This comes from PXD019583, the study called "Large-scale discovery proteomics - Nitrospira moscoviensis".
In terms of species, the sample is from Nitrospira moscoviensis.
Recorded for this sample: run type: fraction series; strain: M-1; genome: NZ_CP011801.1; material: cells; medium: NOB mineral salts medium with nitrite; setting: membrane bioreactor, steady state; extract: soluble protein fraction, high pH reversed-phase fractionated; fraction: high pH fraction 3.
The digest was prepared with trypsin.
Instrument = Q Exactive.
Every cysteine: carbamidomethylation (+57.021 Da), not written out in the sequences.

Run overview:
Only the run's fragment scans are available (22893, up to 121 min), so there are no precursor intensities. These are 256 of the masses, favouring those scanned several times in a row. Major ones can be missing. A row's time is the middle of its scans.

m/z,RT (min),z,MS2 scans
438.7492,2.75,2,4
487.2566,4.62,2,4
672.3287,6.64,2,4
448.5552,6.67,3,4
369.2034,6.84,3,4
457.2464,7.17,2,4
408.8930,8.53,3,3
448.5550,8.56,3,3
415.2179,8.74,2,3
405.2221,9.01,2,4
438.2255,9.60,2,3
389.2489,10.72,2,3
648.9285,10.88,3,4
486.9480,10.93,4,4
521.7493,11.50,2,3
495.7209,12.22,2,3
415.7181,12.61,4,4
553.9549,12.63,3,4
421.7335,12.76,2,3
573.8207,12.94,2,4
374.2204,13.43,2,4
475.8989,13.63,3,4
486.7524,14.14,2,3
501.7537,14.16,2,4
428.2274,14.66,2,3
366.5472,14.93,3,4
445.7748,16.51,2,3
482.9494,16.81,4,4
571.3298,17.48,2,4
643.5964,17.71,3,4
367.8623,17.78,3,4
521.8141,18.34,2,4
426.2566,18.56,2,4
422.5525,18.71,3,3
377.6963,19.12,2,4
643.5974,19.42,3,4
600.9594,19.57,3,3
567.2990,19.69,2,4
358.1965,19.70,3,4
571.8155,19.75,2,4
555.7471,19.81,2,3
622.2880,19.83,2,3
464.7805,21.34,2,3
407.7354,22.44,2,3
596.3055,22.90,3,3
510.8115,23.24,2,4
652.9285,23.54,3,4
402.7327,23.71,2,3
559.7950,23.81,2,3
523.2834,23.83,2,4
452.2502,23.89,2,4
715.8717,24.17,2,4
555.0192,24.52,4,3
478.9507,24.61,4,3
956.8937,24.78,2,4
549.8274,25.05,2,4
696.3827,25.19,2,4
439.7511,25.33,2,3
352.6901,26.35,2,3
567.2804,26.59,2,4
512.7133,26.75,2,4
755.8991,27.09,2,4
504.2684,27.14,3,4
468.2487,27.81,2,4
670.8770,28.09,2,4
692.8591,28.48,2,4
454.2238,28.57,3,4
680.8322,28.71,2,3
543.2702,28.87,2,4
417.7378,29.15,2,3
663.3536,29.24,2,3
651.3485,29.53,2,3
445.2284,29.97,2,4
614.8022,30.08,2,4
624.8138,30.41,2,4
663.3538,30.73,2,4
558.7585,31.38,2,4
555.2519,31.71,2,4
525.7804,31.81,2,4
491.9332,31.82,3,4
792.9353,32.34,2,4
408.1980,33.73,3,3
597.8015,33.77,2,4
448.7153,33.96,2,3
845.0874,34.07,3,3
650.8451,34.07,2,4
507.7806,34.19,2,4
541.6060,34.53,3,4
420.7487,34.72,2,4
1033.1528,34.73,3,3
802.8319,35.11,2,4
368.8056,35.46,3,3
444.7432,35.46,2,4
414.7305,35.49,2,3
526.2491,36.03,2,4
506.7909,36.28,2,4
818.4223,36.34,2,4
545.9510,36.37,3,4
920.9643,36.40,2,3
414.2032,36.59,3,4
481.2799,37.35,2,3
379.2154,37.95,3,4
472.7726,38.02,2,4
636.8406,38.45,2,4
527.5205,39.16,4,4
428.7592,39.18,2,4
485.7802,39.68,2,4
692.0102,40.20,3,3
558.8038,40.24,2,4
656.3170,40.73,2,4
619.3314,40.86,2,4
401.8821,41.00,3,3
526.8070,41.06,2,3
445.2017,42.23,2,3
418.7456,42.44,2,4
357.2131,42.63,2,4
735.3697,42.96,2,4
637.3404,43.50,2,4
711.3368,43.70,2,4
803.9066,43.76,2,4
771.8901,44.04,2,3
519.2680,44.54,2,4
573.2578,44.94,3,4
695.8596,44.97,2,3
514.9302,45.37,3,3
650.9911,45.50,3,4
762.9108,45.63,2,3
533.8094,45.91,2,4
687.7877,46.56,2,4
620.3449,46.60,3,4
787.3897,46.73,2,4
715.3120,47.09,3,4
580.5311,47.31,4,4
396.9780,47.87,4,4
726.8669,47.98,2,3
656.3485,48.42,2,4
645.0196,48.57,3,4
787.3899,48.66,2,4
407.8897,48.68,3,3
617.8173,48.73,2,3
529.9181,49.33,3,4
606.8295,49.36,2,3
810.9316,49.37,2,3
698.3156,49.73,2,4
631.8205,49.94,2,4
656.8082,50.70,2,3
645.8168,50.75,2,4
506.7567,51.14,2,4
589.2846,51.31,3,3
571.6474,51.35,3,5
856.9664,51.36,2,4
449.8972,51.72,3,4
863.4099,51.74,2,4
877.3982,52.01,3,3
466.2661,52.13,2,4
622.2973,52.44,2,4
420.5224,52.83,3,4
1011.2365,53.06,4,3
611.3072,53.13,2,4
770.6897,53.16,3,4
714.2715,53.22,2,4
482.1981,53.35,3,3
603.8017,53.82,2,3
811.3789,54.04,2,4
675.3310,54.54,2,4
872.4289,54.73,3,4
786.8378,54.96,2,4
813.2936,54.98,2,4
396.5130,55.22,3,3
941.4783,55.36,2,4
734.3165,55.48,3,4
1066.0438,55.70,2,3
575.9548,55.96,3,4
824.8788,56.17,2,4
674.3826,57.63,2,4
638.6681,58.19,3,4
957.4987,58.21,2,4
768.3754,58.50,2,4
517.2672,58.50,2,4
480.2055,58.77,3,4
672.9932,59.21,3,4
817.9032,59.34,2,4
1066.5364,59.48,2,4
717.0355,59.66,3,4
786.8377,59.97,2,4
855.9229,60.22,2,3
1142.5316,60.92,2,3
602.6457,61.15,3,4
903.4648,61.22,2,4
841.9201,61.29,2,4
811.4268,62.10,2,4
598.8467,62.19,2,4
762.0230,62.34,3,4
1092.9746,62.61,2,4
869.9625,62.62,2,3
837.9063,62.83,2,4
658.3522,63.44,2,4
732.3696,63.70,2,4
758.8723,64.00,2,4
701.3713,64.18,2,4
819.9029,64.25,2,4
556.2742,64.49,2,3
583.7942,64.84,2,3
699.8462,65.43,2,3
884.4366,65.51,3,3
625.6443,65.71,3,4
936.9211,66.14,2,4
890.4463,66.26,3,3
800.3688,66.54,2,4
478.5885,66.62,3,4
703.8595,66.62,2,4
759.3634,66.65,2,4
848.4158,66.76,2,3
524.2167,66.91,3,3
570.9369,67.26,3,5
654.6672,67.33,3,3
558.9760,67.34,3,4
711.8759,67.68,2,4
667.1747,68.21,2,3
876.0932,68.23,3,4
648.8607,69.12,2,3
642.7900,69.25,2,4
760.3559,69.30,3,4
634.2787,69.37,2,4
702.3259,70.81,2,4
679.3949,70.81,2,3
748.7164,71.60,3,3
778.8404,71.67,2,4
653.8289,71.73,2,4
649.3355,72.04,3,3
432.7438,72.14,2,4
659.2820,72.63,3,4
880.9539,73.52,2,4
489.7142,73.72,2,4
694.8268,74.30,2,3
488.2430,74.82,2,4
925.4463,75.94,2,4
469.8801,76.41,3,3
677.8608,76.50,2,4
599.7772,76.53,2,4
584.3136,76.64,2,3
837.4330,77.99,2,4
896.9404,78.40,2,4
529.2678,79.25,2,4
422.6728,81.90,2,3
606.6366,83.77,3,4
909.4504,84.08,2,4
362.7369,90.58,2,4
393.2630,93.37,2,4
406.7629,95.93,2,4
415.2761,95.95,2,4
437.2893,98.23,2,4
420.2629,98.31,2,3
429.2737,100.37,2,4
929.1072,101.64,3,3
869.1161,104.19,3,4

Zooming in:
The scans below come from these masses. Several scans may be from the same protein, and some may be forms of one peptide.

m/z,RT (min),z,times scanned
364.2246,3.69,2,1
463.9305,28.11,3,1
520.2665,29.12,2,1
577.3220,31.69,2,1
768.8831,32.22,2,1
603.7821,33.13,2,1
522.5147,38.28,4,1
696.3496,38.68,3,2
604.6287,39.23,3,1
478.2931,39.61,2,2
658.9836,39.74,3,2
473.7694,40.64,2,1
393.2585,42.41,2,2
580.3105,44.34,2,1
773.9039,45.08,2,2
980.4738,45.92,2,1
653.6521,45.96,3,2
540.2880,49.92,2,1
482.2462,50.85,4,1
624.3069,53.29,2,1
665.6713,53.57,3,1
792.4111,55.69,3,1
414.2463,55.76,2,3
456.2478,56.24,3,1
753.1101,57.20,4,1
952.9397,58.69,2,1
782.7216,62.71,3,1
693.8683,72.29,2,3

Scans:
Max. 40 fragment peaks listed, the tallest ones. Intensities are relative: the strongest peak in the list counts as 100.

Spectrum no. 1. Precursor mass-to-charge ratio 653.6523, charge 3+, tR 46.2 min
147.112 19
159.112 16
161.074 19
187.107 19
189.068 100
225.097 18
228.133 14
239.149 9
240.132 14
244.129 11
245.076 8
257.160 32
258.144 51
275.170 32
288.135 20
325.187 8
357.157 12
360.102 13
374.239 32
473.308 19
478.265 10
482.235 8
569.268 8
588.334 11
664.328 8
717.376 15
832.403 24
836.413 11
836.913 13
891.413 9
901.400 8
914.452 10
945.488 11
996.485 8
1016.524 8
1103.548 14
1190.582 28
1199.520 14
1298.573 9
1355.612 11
Peaks accounted for: 147.11: y1+ +K | 275.17: y2+ +Q | 374.24: y3+ +V | 473.31: y4+ +V | 588.33: y5+ +D | 717.38: y6+ +E | 832.40: y7+ +D | 945.49: y8+ +L | 1016.52: y9+ +A | 1103.55: y10+ +S | 1190.58: y11+ +S | 664.33: y12++ +H | 836.41: y16++ | 914.45: y18++ +GV | 189.07: b2+ +MG | 288.14: b3+ +V | 257.16: y2-H2O+ | 258.14: y2-NH3+ | 357.16: b4-H2O+ | 161.07: a2+ | 159.11: internal VS-CO | 187.11: internal VS | 225.10: internal SH | 228.13: internal VQ | 244.13: internal GVS | 245.08: internal DE | 360.10: internal DED | 836.91: y16++ M+1
Rank 1: MGVSVASHSSALDEDVVQK, 0.99
Protein: Translation initiation factor IF-2 (infB, A0A0K2GJQ7)

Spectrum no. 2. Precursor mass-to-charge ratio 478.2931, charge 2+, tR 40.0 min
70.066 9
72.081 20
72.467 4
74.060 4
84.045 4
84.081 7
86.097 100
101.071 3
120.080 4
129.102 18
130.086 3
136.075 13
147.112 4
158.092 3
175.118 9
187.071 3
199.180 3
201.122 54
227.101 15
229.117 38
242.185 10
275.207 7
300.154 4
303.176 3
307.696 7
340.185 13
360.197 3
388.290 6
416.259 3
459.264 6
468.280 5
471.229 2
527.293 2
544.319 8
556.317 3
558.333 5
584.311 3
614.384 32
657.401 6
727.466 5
Peaks accounted for: 147.11: y1+ +K | 275.21: y2+ +K | 388.29: y3+ +L | 614.38: y5+ +PE | 307.70: y5++ | 727.47: y6+ +I | 229.12: b2+ +DL | 129.10: y1-H2O+ | 130.09: y1-NH3+ | 201.12: a2+ | 227.10: internal PE | 242.19: internal LK | 340.19: internal IPE | 468.28: internal PELK | 70.07: imm. P | 84.05: imm. E-H2O | 84.08: imm. K-NH3 | 86.10: imm. L/I
Rank 1: DLIPELKK, 0.99
Protein: Translation initiation factor IF-2 (infB, A0A0K2GJQ7)
Probably co-isolated: ADIIQIGAR/2 at m/z 478.78, with 175.12: y1+ | 187.07: b2+ | 300.15: b3+ | 303.18: y3+ | 416.26: y4+ | 544.32: y5+ | 657.40: y6+

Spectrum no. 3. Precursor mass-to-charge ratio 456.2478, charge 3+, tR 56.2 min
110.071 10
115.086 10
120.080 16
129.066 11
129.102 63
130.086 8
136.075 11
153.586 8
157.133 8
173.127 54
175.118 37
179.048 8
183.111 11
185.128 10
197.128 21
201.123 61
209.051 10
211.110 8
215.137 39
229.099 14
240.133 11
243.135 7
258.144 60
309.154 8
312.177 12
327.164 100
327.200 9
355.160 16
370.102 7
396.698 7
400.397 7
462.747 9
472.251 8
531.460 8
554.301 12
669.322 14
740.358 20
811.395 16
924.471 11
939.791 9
Peaks accounted for: 175.12: y1+ +R | 312.18: y2+ +H | 554.30: y4+ +LE | 669.32: y5+ +D | 740.36: y6+ +A | 811.40: y7+ +A | 924.47: y8+ +L | 462.75: y8++ | 243.14: b2+ +EI | 215.14: a2+ | 110.07: imm. H
Rank 1: EISILAADLEHR, 0.99
Protein: HTH cro/C1-type domain-containing protein (NITMOv2_4281, A0A0K2GI62)

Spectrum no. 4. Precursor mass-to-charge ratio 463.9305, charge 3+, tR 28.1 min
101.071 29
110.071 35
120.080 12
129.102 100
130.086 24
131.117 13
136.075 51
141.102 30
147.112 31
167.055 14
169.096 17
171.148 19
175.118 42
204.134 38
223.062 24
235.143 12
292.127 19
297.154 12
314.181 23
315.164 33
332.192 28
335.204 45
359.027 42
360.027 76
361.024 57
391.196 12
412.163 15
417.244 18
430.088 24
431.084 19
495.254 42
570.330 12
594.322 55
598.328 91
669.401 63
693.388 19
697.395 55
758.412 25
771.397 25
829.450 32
Peaks accounted for: 147.11: y1+ +K | 204.13: y2+ +G | 332.19: y3+ +Q | 495.25: y4+ +Y | 594.32: y5+ +V | 693.39: y6+ +V | 598.33: b5+ | 697.40: b6+ +V | 129.10: y1-H2O+ | 130.09: y1-NH3+ | 314.18: y3-H2O+ | 315.16: y3-NH3+ | 570.33: a5+ | 669.40: a6+ | 391.20: internal VYQ | 101.07: imm. Q | 136.08: imm. Y
Rank 1: VIRDNVVVYQGK, 0.99
Protein: Translation initiation factor IF-2 (infB, A0A0K2GJQ7)

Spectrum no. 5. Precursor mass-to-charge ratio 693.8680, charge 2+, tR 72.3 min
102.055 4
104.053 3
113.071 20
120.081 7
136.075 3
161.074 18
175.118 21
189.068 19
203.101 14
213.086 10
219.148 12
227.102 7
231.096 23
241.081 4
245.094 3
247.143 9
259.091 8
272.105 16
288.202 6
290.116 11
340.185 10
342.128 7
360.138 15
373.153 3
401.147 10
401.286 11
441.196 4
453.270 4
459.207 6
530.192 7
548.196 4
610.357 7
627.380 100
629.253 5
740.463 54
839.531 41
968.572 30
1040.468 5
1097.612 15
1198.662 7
Peaks accounted for: 175.12: y1+ +R | 288.20: y2+ +I | 401.29: y3+ +I | 627.38: y5+ +PE | 740.46: y6+ +I | 839.53: y7+ +V | 968.57: y8+ +E | 1097.61: y9+ +E | 1198.66: y10+ +T | 189.07: b2+ +GM | 290.12: b3+ +T | 548.20: b5+ +EE | 610.36: y5-NH3+ | 272.11: b3-H2O+ | 401.15: b4-H2O+ | 530.19: b5-H2O+ | 629.25: b6-H2O+ | 161.07: a2+ | 203.10: internal TE-CO | 213.09: internal TE-H2O | 227.10: internal PE | 231.10: internal TE | 241.08: internal EE-H2O | 259.09: internal EE | 340.19: internal IPE | 342.13: internal TEE-H2O | 360.14: internal TEE | 453.27: internal IPEI | 459.21: internal TEEV | 102.06: imm. E | 104.05: imm. M
Rank 1: GMTEEVIPEIIR, 0.99
Protein: Uncharacterized protein (NITMOv2_4843, A0A0K2GJU4)

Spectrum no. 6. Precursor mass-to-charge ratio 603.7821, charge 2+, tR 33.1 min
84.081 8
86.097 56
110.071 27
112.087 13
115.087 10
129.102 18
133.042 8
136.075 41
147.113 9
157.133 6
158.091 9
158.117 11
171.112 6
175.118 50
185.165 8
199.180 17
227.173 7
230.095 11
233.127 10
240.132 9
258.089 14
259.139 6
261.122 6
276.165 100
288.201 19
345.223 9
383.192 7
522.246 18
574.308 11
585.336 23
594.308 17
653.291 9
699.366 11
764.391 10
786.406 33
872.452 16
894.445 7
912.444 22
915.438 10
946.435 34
Peaks accounted for: 175.12: y1+ +R | 288.20: y2+ +L | 585.34: y5+ +PAE | 699.37: y6+ +N | 786.41: y7+ +S | 946.44: y8+ +C | 522.25: y9++ +P | 261.12: b2+ +YP | 158.09: y1-NH3+ | 233.13: a2+ | 230.10: internal PC-CO | 258.09: internal PC | 86.10: imm. L/I | 112.09: imm. R-NH3 | 133.04: imm. C(cam) | 136.08: imm. Y
Rank 1: YPCSNPAELR, 0.99
Protein: Uncharacterized protein (NITMOv2_1363, A0A0K2G9Z0)

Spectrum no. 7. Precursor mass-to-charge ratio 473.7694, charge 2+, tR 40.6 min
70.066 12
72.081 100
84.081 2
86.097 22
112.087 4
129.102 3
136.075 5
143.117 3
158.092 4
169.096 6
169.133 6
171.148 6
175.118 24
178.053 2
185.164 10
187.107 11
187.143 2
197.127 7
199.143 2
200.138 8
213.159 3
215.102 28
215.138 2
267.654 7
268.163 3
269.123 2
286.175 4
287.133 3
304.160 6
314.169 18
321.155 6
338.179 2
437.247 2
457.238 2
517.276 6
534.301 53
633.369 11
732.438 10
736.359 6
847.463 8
Peaks accounted for: 175.12: y1+ +R | 338.18: y2+ +Y | 437.25: y3+ +V | 534.30: y4+ +P | 267.65: y4++ | 633.37: y5+ +V | 732.44: y6+ +V | 847.46: y7+ +D | 215.10: b2+ +VD | 314.17: b3+ +V | 158.09: y1-NH3+ | 321.16: y2-NH3+ | 517.28: y4-NH3+ | 187.11: a2+ | 286.18: a3+ | 169.13: internal VP-CO | 171.15: internal VV-CO | 197.13: internal VP | 199.14: internal VV | 70.07: imm. P | 72.08: imm. V | 112.09: imm. R-NH3 | 136.08: imm. Y
Rank 1: VDVVPVYR, 0.99
Protein: uroporphyrinogen-III C-methyltransferase (hemD, A0A0K2GBE6)

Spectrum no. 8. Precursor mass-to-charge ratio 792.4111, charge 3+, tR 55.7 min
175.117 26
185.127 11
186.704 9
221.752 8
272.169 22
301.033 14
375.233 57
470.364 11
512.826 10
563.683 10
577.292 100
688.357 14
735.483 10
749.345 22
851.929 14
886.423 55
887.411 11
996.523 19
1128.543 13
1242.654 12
Peaks accounted for: 175.12: y1+ +R | 886.42: y8+ | 1128.54: y10+ +EI | 851.93: y16++ | 185.13: b2+ +LA | 996.52: b10+ | 688.36: b13++ +HLE
Rank 1: LAETEKPGAVHLEIPEDVAAER picked at isotope +1, 0.90
Protein: Thiamine pyrophosphate enzyme, central domain family (NITMOv2_4047, A0A0K2GHN4)

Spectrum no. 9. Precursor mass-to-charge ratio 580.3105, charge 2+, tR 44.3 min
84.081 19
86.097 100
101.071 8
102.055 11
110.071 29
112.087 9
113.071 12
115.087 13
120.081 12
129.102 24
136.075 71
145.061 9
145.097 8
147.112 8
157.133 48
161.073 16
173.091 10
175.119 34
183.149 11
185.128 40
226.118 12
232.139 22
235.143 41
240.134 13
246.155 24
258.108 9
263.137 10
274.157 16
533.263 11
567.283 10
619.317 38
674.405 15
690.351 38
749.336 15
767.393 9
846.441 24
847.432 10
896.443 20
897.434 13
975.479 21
Peaks accounted for: 175.12: y1+ +R | 246.16: y2+ +A | 619.32: y5+ +PFE | 690.35: y6+ +A | 846.44: y8+ +GV | 975.48: y9+ +E | 185.13: b2+ +LA | 896.44: b9-H2O+ | 157.13: a2+ | 258.11: internal AEG | 86.10: imm. L/I | 102.06: imm. E | 112.09: imm. R-NH3 | 120.08: imm. F
Rank 1: LAEGVAPFEAR, 0.90
Protein: Thiamine pyrophosphate enzyme, central domain family (NITMOv2_4047, A0A0K2GHN4)

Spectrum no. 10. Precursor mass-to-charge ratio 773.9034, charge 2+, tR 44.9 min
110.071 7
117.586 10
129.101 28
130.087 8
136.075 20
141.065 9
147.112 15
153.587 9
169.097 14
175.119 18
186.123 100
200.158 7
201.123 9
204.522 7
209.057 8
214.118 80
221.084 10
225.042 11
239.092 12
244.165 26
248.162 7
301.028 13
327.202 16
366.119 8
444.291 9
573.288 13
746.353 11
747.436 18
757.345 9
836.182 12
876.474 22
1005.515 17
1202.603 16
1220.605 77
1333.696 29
Peaks accounted for: 175.12: y1+ +R | 444.29: y4+ +GVI | 747.44: y7+ +TTT | 876.47: y8+ +E | 1005.52: y9+ +E | 1220.61: y12+ +GGT | 1333.70: y13+ +I | 214.12: b2+ +NV | 327.20: b3+ +I | 573.29: y11-H2O++ | 1202.60: y12-H2O+ | 186.12: a2+
Rank 1: NVIGGTEETTTGVIR, 0.99
Protein: Adenosylhomocysteinase (ahcY, A0A0K2G8F8)

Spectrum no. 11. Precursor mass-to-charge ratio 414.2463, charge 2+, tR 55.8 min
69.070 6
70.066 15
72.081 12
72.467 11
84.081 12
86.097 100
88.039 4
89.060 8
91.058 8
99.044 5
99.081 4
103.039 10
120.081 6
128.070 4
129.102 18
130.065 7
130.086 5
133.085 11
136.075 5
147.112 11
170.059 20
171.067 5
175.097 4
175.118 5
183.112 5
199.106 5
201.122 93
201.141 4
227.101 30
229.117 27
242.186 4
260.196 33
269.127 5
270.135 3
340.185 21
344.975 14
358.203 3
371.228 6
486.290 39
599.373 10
Against scan 2, the neutral mass is about 128.09 Da lighter. Shared peaks include that scan's b2+ and y1+. Shifted by that mass: scan 2's y3+ to 260.20 (y2+ here), y5+ to 486.29 (y4+ here), y6+ to 599.37 (y5+ here).
Peaks accounted for: 147.11: y1+ +K | 260.20: y2+ +L | 486.29: y4+ +PE | 599.37: y5+ +I | 229.12: b2+ +DL | 129.10: y1-H2O+ | 130.09: y1-NH3+ | 242.19: y2-H2O+ | 371.23: y3-H2O+ | 88.04: a1+ | 201.12: a2+ | 199.11: internal PE-CO | 227.10: internal PE | 340.19: internal IPE | 70.07: imm. P | 84.08: imm. K-NH3 | 86.10: imm. L/I
Rank 1: DLIPELK, 0.98
Protein: Translation initiation factor IF-2 (infB, A0A0K2GJQ7)

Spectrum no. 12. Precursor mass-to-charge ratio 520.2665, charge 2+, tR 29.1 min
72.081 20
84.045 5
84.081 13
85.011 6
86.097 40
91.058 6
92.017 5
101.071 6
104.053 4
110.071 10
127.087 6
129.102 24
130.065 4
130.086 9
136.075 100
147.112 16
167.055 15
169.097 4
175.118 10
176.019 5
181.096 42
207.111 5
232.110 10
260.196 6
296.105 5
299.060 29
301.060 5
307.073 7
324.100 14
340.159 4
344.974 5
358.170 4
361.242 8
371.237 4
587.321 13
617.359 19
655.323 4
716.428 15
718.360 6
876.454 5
Peaks accounted for: 147.11: y1+ +K | 260.20: y2+ +L | 361.24: y3+ +T | 617.36: y6+ +GAQ | 716.43: y7+ +V | 876.45: y8+ +C | 324.10: b2+ +YC | 129.10: y1-H2O+ | 130.09: y1-NH3+ | 296.11: a2+ | 358.17: internal GAQT | 72.08: imm. V | 84.05: imm. Q-NH3 | 84.08: imm. K-NH3 | 86.10: imm. L/I | 101.07: imm. Q | 136.08: imm. Y
Rank 1: YCVGAQTLK, 0.90
Protein: Vitamin B12-dependent ribonucleotide reductase (nrdJ, A0A0K2GCN6)

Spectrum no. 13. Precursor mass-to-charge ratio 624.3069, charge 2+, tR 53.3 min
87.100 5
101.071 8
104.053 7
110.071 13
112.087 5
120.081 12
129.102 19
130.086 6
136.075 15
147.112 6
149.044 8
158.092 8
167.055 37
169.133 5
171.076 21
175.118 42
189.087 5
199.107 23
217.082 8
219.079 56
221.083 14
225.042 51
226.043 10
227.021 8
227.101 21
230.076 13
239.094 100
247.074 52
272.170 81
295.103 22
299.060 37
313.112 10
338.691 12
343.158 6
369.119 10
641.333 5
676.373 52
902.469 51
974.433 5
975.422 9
Peaks accounted for: 175.12: y1+ +R | 676.37: y5+ | 338.69: y5++ | 902.47: y7+ +PE | 247.07: b2+ +DM | 158.09: y1-NH3+ | 219.08: a2+ | 101.07: imm. Q | 104.05: imm. M | 112.09: imm. R-NH3 | 136.08: imm. Y
Rank 1: DMVPEPYIQR, 0.90
Protein: Vitamin B12-dependent ribonucleotide reductase (nrdJ, A0A0K2GCN6)

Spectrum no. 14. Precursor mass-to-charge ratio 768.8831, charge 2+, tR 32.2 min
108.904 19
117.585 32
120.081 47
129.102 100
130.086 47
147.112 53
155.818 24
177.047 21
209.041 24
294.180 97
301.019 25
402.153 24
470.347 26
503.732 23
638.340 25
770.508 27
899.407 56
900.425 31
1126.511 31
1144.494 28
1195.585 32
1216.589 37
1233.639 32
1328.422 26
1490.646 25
Peaks accounted for: 147.11: y1+ +K | 294.18: y2+ +F | 638.34: y6+ | 1233.64: y11+ | 899.41: b8+ | 1144.49: b11+ +GST | 130.09: y1-NH3+ | 120.08: imm. F
Rank 1: SSEIRNPDGSTVFK, 0.90
Protein: Vitamin B12-dependent ribonucleotide reductase (nrdJ, A0A0K2GCN6)

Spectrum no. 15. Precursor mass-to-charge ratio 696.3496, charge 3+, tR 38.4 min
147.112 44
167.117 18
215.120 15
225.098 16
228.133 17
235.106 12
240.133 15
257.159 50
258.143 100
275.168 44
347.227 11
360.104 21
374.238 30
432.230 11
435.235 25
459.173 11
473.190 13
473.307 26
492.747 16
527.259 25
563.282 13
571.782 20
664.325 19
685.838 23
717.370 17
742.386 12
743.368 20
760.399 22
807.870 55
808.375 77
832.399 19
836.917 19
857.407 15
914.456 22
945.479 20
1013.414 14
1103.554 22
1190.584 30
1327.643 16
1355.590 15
Against scan 1, this peptide measures about 128.09 Da heavier. Recurring here: scan 1's y4+, y6+, y7+, y8+, y10+, y11+, y12++ and y18++.
Peaks accounted for: 147.11: y1+ +K | 275.17: y2+ +Q | 374.24: y3+ +V | 473.31: y4+ +V | 717.37: y6+ +ED | 832.40: y7+ +D | 945.48: y8+ +L | 1103.55: y10+ +SA | 1190.58: y11+ +S | 1327.64: y12+ +H | 664.33: y12++ | 914.46: y18++ | 760.40: b8+ | 492.75: b10++ +HS | 571.78: b12++ +SA | 685.84: b14++ +LD | 807.87: b16++ +ED | 857.41: b17++ +V | 257.16: y2-H2O+ | 258.14: y2-NH3+ | 742.39: b8-H2O+ | 527.26: b11-H2O++ | 225.10: internal SH | 228.13: internal VQ | 360.10: internal DED | 459.17: internal DEDV | 808.38: b16++ M+1
Rank 1: KMGVSVASHSSALDEDVVQK, 0.99
Protein: Translation initiation factor IF-2 (infB, A0A0K2GJQ7)

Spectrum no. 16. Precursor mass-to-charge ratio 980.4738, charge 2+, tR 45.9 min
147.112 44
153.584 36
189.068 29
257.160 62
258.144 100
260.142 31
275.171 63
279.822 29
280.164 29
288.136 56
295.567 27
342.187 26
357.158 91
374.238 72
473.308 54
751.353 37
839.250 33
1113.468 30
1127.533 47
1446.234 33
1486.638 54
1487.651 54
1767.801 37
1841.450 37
Peaks accounted for: 147.11: y1+ +K | 275.17: y2+ +Q | 374.24: y3+ +V | 473.31: y4+ +V | 189.07: b2+ +MG | 288.14: b3+ +V | 1127.53: b12+ | 1486.64: b15+ +DED | 257.16: y2-H2O+ | 258.14: y2-NH3+ | 357.16: b4-H2O+ | 751.35: b8-H2O+ | 260.14: a3+ | 1487.65: b15+ M+1
Rank 1: MGVSVASHSSALDEDVVQK picked at isotope +1, 0.90
Protein: Translation initiation factor IF-2 (infB, A0A0K2GJQ7)

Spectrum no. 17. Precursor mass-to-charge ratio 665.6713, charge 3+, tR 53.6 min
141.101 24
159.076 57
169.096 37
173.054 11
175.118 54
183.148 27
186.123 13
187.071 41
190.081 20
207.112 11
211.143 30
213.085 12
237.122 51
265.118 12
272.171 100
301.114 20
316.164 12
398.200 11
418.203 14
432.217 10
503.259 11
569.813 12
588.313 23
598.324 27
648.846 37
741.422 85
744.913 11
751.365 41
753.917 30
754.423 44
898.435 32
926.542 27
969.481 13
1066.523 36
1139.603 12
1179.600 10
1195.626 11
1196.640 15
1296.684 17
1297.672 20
Peaks accounted for: 175.12: y1+ +R | 418.20: y4+ +GGE | 741.42: y7+ +PLL | 926.54: y9+ +GK | 569.81: y11++ +PD | 598.32: y12++ +G | 1296.68: y13+ +T | 648.85: y13++ | 753.92: y15++ +PL | 187.07: b2+ +DA | 744.91: y15-H2O++ | 159.08: a2+ | 301.11: internal N(+0.98)GQ | 398.20: internal PDGK | 754.42: y15++ M+1
Rank 1: DAN(+0.98)GQPLTGPDGKPLLGGER picked at isotope +2, 0.60 or DANGQ(+0.98)PLTGPDGKPLLGGER picked at isotope +2, 0.25
Protein: Vitamin B12-dependent ribonucleotide reductase (nrdJ, A0A0K2GCN6)

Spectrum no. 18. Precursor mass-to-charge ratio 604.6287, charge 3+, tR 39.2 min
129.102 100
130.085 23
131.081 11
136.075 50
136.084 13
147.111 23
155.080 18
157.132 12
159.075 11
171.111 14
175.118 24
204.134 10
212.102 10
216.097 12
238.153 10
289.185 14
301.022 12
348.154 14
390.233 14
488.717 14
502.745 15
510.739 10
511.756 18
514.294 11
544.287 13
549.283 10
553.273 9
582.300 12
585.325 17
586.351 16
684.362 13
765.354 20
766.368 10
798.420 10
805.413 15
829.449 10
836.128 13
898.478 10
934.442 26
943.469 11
Peaks accounted for: 147.11: y1+ +K | 390.23: y3+ +KD | 805.41: y7+ | 934.44: y8+ +E | 765.35: b7+ | 129.10: y1-H2O+ | 130.09: y1-NH3+
Rank 1: KSMAFEAIEAESQKDK, 0.90
Protein: Translation initiation factor IF-2 (infB, A0A0K2GJQ7)

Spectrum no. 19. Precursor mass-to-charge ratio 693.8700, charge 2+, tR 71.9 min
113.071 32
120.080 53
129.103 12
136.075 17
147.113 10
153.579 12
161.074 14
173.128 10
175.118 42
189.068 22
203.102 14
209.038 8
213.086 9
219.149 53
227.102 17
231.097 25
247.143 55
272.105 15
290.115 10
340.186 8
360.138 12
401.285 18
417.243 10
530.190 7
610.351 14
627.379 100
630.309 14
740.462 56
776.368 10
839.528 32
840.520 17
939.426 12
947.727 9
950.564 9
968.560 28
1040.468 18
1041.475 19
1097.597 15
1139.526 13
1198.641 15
Same precursor as scan 5 and at about the same time. Shared peaks include scan 5's b2+, b3+, y1+, y3+, y5+, y6+ and y7+.
Peaks accounted for: 175.12: y1+ +R | 401.29: y3+ +II | 627.38: y5+ +PE | 740.46: y6+ +I | 839.53: y7+ +V | 189.07: b2+ +GM | 290.12: b3+ +T | 610.35: y5-NH3+ | 950.56: y8-H2O+ | 272.11: b3-H2O+ | 530.19: b5-H2O+ | 161.07: a2+ | 203.10: internal TE-CO | 213.09: internal TE-H2O | 227.10: internal PE | 231.10: internal TE | 340.19: internal IPE | 360.14: internal TEE
Rank 1: GMTEEVIPEIIR, 0.90
Protein: Uncharacterized protein (NITMOv2_4843, A0A0K2GJU4)

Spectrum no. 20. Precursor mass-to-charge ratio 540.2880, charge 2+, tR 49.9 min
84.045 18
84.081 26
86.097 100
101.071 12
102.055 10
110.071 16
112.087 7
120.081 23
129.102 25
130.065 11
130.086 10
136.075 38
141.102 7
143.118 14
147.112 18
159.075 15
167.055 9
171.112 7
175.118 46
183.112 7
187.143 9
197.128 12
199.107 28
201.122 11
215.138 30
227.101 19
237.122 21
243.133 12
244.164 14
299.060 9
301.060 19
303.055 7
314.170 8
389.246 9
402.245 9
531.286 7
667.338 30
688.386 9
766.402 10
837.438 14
Peaks accounted for: 175.12: y1+ +R | 667.34: y5+ | 766.40: y6+ +V | 837.44: y7+ +A | 243.13: b2+ +EL | 314.17: b3+ +A | 102.06: a1+ | 215.14: a2+ | 531.29: precursor-H2O++ | 143.12: internal AV-CO | 171.11: internal AV | 183.11: internal VT-H2O | 201.12: internal VT | 84.05: imm. E-H2O | 86.10: imm. L/I | 112.09: imm. R-NH3 | 136.08: imm. Y
Rank 1: ELAVTYLDR, 0.98
Protein: Vitamin B12-dependent ribonucleotide reductase (nrdJ, A0A0K2GCN6)

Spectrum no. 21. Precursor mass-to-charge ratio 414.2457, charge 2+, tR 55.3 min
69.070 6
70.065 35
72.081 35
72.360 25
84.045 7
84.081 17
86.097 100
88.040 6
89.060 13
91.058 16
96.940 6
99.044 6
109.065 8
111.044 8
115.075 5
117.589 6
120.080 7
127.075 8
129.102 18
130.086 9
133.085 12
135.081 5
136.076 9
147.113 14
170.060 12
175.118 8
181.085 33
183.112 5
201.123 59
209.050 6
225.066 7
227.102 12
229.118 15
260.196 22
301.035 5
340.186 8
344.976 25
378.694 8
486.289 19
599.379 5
The same precursor as scan 11 and at about the same time. Recurring here: that scan's b2+, y1+, y2+, y4+ and y5+.
Peaks accounted for: 147.11: y1+ +K | 260.20: y2+ +L | 486.29: y4+ +PE | 599.38: y5+ +I | 229.12: b2+ +DL | 129.10: y1-H2O+ | 130.09: y1-NH3+ | 88.04: a1+ | 201.12: a2+ | 227.10: internal PE | 340.19: internal IPE | 70.07: imm. P | 84.05: imm. E-H2O | 84.08: imm. K-NH3 | 86.10: imm. L/I
Rank 1: DLIPELK, 0.95
Protein: Translation initiation factor IF-2 (infB, A0A0K2GJQ7)

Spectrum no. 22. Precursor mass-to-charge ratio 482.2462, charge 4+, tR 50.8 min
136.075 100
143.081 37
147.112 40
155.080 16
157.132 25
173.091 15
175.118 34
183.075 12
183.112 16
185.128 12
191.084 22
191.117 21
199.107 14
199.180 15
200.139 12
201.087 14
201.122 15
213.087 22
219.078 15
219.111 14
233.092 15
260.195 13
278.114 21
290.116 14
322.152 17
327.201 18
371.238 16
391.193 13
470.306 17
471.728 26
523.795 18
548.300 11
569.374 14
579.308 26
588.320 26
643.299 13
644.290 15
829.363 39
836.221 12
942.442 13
Peaks accounted for: 147.11: y1+ +K | 260.20: y2+ +L | 523.80: y9++ | 588.32: y10++ +E | 219.08: b2+ +SM | 290.12: b3+ +A | 371.24: y6-H2O++ | 579.31: y10-H2O++ | 191.08: a2+
Rank 1: SMAFEAIEAESQKDKLK picked at isotope +1, 0.80
Protein: Translation initiation factor IF-2 (infB, A0A0K2GJQ7), if the peptide is right

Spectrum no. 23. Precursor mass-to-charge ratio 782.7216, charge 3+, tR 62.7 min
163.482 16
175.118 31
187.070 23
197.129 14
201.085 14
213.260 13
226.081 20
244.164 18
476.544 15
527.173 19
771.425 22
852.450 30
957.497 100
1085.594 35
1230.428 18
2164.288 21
Peaks accounted for: 175.12: y1+ +R | 957.50: y9+ | 1085.59: y10+ +K | 852.45: y16++ | 187.07: b2+ +GE | 527.17: b5-NH3+ | 197.13: internal PV | 201.09: internal EA
Rank 1: GEENNVYGIDGLKPVEASAVER, 0.60
Protein: Uncharacterized protein (NITMOv2_4843, A0A0K2GJU4), if the peptide is right

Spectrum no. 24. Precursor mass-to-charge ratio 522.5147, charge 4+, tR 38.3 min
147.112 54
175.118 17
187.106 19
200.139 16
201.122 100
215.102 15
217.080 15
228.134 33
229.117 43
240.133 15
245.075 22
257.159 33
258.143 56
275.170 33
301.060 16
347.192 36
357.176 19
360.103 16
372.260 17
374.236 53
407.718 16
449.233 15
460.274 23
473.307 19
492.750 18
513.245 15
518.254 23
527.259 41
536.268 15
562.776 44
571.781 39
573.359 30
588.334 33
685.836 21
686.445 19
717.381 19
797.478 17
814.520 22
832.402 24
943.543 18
Same neutral mass as scan 15, in a different charge state and at about the same time. The peaks in common include scan 15's b12++, b14++, y1+, y2+, y3+, y4+, y6+ and y7+.
Peaks accounted for: 147.11: y1+ +K | 275.17: y2+ +Q | 374.24: y3+ +V | 473.31: y4+ +V | 588.33: y5+ +D | 717.38: y6+ +E | 832.40: y7+ +D | 449.23: b9++ | 492.75: b10++ +S | 536.27: b11++ +S | 571.78: b12++ +A | 685.84: b14++ +LD | 257.16: y2-H2O+ | 258.14: y2-NH3+ | 527.26: b11-H2O++ | 562.78: b12-H2O++ | 518.25: precursor-NH3++++ | 187.11: internal VS | 200.14: internal VQ-CO | 201.12: internal LD-CO | 215.10: internal DV | 217.08: internal DE-CO | 228.13: internal VQ | 229.12: internal LD | 245.08: internal DE | 360.10: internal DED
Rank 1: KMGVSVASHSSALDEDVVQK, 0.99
Protein: Translation initiation factor IF-2 (infB, A0A0K2GJQ7)

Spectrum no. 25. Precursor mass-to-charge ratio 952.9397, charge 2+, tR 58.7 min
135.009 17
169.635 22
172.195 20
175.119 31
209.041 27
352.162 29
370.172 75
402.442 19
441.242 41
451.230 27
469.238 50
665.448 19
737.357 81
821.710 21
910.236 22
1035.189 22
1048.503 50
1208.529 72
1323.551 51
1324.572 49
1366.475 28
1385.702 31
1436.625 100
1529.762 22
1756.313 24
Peaks accounted for: 175.12: y1+ +R | 737.36: y6+ | 1048.50: y9+ +PVD | 1208.53: y10+ +C | 1323.55: y11+ +D | 1436.63: y12+ +I | 370.17: b5+ | 469.24: b6+ +V | 352.16: b5-H2O+ | 451.23: b6-H2O+ | 441.24: a6+
Rank 1: SGGPAVIDCPVDYGENVR, 0.90
Protein: Thiamine pyrophosphate enzyme, central domain family (NITMOv2_4047, A0A0K2GHN4)

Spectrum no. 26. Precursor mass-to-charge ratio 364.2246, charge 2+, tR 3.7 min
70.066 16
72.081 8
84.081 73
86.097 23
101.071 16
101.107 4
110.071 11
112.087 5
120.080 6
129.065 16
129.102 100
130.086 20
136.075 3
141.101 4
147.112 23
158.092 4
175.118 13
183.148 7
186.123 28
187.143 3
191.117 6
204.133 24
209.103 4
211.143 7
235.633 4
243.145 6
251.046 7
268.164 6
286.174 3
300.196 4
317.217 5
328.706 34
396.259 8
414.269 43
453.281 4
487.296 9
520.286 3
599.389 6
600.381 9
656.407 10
Peaks accounted for: no ion series assigned
Rank 1: not identified

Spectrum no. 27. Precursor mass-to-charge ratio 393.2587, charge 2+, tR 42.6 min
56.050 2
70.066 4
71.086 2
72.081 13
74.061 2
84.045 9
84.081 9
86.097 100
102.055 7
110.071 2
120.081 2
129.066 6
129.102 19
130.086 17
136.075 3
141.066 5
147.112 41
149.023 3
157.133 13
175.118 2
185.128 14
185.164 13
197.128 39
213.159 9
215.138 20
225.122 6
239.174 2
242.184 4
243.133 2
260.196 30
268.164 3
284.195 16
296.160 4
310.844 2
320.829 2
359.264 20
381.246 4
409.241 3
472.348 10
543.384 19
Peaks accounted for: 147.11: y1+ +K | 260.20: y2+ +I | 359.26: y3+ +V | 472.35: y4+ +L | 543.38: y5+ +A | 243.13: b2+ +EL | 129.10: y1-H2O+ | 130.09: y1-NH3+ | 242.18: y2-H2O+ | 225.12: b2-H2O+ | 296.16: b3-H2O+ | 409.24: b4-H2O+ | 102.06: a1+ | 215.14: a2+ | 157.13: internal LA-CO | 185.13: internal LA | 185.16: internal LV-CO | 213.16: internal LV | 284.20: internal ALV | 72.08: imm. V | 84.05: imm. E-H2O | 84.08: imm. K-NH3 | 86.10: imm. L/I
Rank 1: ELALVIK, 0.99
Protein: Translation initiation factor IF-2 (infB, A0A0K2GJQ7)

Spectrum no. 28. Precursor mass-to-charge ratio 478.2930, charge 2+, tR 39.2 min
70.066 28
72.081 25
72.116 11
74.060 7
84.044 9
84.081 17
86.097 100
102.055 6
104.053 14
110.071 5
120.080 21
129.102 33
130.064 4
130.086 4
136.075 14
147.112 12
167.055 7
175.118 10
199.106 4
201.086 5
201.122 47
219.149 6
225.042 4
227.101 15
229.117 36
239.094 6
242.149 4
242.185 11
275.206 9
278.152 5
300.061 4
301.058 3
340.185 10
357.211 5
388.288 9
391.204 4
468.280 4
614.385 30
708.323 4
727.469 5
Same precursor as scan 2. Recurring here: that scan's b2+, y1+, y2+, y3+, y5+ and y6+.
Peaks accounted for: 147.11: y1+ +K | 275.21: y2+ +K | 388.29: y3+ +L | 614.39: y5+ +PE | 727.47: y6+ +I | 229.12: b2+ +DL | 129.10: y1-H2O+ | 130.09: y1-NH3+ | 201.12: a2+ | 199.11: internal PE-CO | 227.10: internal PE | 242.19: internal LK | 340.19: internal IPE | 468.28: internal PELK | 70.07: imm. P | 84.04: imm. E-H2O | 84.08: imm. K-NH3 | 86.10: imm. L/I | 102.06: imm. E
Rank 1: DLIPELKK, 0.99
Protein: Translation initiation factor IF-2 (infB, A0A0K2GJQ7)

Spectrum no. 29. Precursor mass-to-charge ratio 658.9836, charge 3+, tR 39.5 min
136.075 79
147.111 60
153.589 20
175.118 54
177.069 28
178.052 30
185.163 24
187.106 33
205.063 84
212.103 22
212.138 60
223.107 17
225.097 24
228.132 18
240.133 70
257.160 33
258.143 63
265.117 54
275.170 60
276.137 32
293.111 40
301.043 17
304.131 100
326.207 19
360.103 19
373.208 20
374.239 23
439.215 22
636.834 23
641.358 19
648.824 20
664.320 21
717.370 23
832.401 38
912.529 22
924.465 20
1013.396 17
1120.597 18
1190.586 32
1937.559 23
Against scan 1, this peptide measures about 15.99 Da heavier. Shared peaks include that scan's y1+, y2+, y3+, y6+, y7+, y11+ and y12++. Shifted by that mass: that scan's b2+ to 205.06, b3+ to 304.13.
Peaks accounted for: 147.11: y1+ +K | 275.17: y2+ +Q | 374.24: y3+ +V | 717.37: y6+ +EDV | 832.40: y7+ +D | 1190.59: y11+ | 664.32: y12++ +H | 205.06: b2+ +M(+15.99)G | 304.13: b3+ +V | 257.16: y2-H2O+ | 258.14: y2-NH3+ | 240.13: b3-CH4SO+ | 177.07: a2+ | 276.14: a3+ | 187.11: internal VS | 225.10: internal SH | 228.13: internal VQ | 360.10: internal DED
Rank 1: M(+15.99)GVSVASHSSALDEDVVQK, 0.99
Protein: Translation initiation factor IF-2 (infB, A0A0K2GJQ7)

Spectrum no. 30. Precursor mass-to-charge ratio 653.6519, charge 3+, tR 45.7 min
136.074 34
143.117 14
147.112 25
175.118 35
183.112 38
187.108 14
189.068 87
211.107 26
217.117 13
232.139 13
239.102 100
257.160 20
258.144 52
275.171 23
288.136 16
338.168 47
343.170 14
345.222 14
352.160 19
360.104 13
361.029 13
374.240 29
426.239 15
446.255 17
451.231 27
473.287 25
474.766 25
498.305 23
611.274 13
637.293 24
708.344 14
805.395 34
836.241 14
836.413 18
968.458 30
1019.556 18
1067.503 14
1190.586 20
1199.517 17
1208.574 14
Same precursor as scan 1 and at about the same time. Shared peaks include scan 1's b2+, b3+, y1+, y2+, y3+, y11+ and y16++.
Peaks accounted for: 147.11: y1+ +K | 275.17: y2+ +Q | 374.24: y3+ +V | 1190.59: y11+ | 836.41: y16++ | 189.07: b2+ +MG | 288.14: b3+ +V | 257.16: y2-H2O+ | 258.14: y2-NH3+ | 360.10: internal DED
Rank 1: MGVSVASHSSALDEDVVQK, 0.90
Protein: Translation initiation factor IF-2 (infB, A0A0K2GJQ7)

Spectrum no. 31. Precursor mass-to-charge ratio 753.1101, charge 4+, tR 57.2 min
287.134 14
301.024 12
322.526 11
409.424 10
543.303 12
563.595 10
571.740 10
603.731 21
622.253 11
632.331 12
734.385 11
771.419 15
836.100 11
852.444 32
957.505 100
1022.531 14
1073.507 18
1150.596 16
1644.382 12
Peaks accounted for: 632.33: y6+ | 957.51: y9+ +PVE | 543.30: y10++ +K | 852.44: y16++ | 603.73: b10++ | 287.13: y2-NH3+
Rank 1: M(+15.99)ETERGEENNVYGIDGLKPVEASAVER picked at isotope +1, 0.60
Protein: Uncharacterized protein (NITMOv2_4843, A0A0K2GJU4), if the peptide is right

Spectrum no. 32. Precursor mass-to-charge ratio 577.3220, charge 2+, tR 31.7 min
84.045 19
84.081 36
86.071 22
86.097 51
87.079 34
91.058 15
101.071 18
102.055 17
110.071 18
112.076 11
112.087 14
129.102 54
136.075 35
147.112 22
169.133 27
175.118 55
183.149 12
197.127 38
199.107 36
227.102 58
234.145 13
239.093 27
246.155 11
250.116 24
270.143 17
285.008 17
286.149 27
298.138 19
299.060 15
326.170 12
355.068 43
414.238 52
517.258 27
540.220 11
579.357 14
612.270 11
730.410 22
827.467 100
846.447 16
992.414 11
Peaks accounted for: 175.12: y1+ +R | 246.16: y2+ +A | 730.41: y7+ | 827.47: y8+ +P | 414.24: y8++ | 197.13: b2+ +VP | 326.17: b3+ +E | 169.13: a2+ | 84.05: imm. E-H2O | 101.07: imm. Q | 102.06: imm. E | 112.09: imm. R-NH3
Rank 1: VPEPSAVQVAR picked at isotope +1, 0.99
Protein: Thiamine pyrophosphate enzyme, central domain family (NITMOv2_4047, A0A0K2GHN4)

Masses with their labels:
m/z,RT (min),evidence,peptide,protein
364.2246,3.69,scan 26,not assigned,-
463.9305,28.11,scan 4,VIRDNVVVYQGK,infB
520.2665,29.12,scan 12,YCVGAQTLK,nrdJ
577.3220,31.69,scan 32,VPEPSAVQVAR picked at isotope +1,"Thiamine pyrophosphate enzyme, central domain family (A0A0K2GHN4)"
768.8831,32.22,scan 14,SSEIRNPDGSTVFK,nrdJ
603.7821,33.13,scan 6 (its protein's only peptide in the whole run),YPCSNPAELR,Uncharacterized protein (A0A0K2G9Z0) (rests on one peptide)
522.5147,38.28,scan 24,KMGVSVASHSSALDEDVVQK,infB
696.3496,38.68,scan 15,KMGVSVASHSSALDEDVVQK,infB
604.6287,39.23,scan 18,KSMAFEAIEAESQKDK,infB
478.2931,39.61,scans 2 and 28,DLIPELKK,infB
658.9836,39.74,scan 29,M(+15.99)GVSVASHSSALDEDVVQK,infB
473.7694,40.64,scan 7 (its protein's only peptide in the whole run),VDVVPVYR,hemD (rests on one peptide)
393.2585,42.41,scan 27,ELALVIK,infB
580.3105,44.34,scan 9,LAEGVAPFEAR,"Thiamine pyrophosphate enzyme, central domain family (A0A0K2GHN4)"
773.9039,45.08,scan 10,NVIGGTEETTTGVIR,ahcY
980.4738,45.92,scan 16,MGVSVASHSSALDEDVVQK picked at isotope +1,infB
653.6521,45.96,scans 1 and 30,MGVSVASHSSALDEDVVQK,infB
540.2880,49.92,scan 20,ELAVTYLDR,nrdJ
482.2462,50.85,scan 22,SMAFEAIEAESQKDKLK picked at isotope +1 (uncertain),"infB, if the peptide is right"
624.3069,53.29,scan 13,DMVPEPYIQR,nrdJ
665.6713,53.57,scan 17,DAN(+0.98)GQPLTGPDGKPLLGGER picked at isotope +2 (uncertain),nrdJ
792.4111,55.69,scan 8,LAETEKPGAVHLEIPEDVAAER picked at isotope +1,"Thiamine pyrophosphate enzyme, central domain family (A0A0K2GHN4)"
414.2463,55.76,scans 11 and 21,DLIPELK,infB
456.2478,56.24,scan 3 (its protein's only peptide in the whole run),EISILAADLEHR,HTH cro/C1-type domain-containing protein (A0A0K2GI62) (rests on one peptide)
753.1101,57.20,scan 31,M(+15.99)ETERGEENNVYGIDGLKPVEASAVER picked at isotope +1 (uncertain),"Uncharacterized protein (A0A0K2GJU4), if the peptide is right"
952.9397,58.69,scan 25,SGGPAVIDCPVDYGENVR,"Thiamine pyrophosphate enzyme, central domain family (A0A0K2GHN4)"
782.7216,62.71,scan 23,GEENNVYGIDGLKPVEASAVER (uncertain),"Uncharacterized protein (A0A0K2GJU4), if the peptide is right"
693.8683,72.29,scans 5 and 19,GMTEEVIPEIIR,Uncharacterized protein (A0A0K2GJU4)

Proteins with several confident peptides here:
- Scans 1, 2, 4, 11, 15, 16, 18, 21, 24, 27, 28, 29 and 30: 7 peptides of Translation initiation factor IF-2 (infB, A0A0K2GJQ7). These scans cover residues 16-42, 182-197, 636-642 and 779-790 of its 838 residues. Scan 22 may belong here too.
- Scans 8, 9, 25 and 32: 4 peptides of Thiamine pyrophosphate enzyme, central domain family (NITMOv2_4047, A0A0K2GHN4). These scans cover residues 144-165, 182-192, 324-334 and 519-536 of its 545 residues.
- Scans 12, 13, 14, 17 and 20: 5 peptides of Vitamin B12-dependent ribonucleotide reductase (nrdJ, A0A0K2GCN6). These scans cover residues 24-37, 69-88, 340-349, 720-728 and 1048-1056 of its 1176 residues.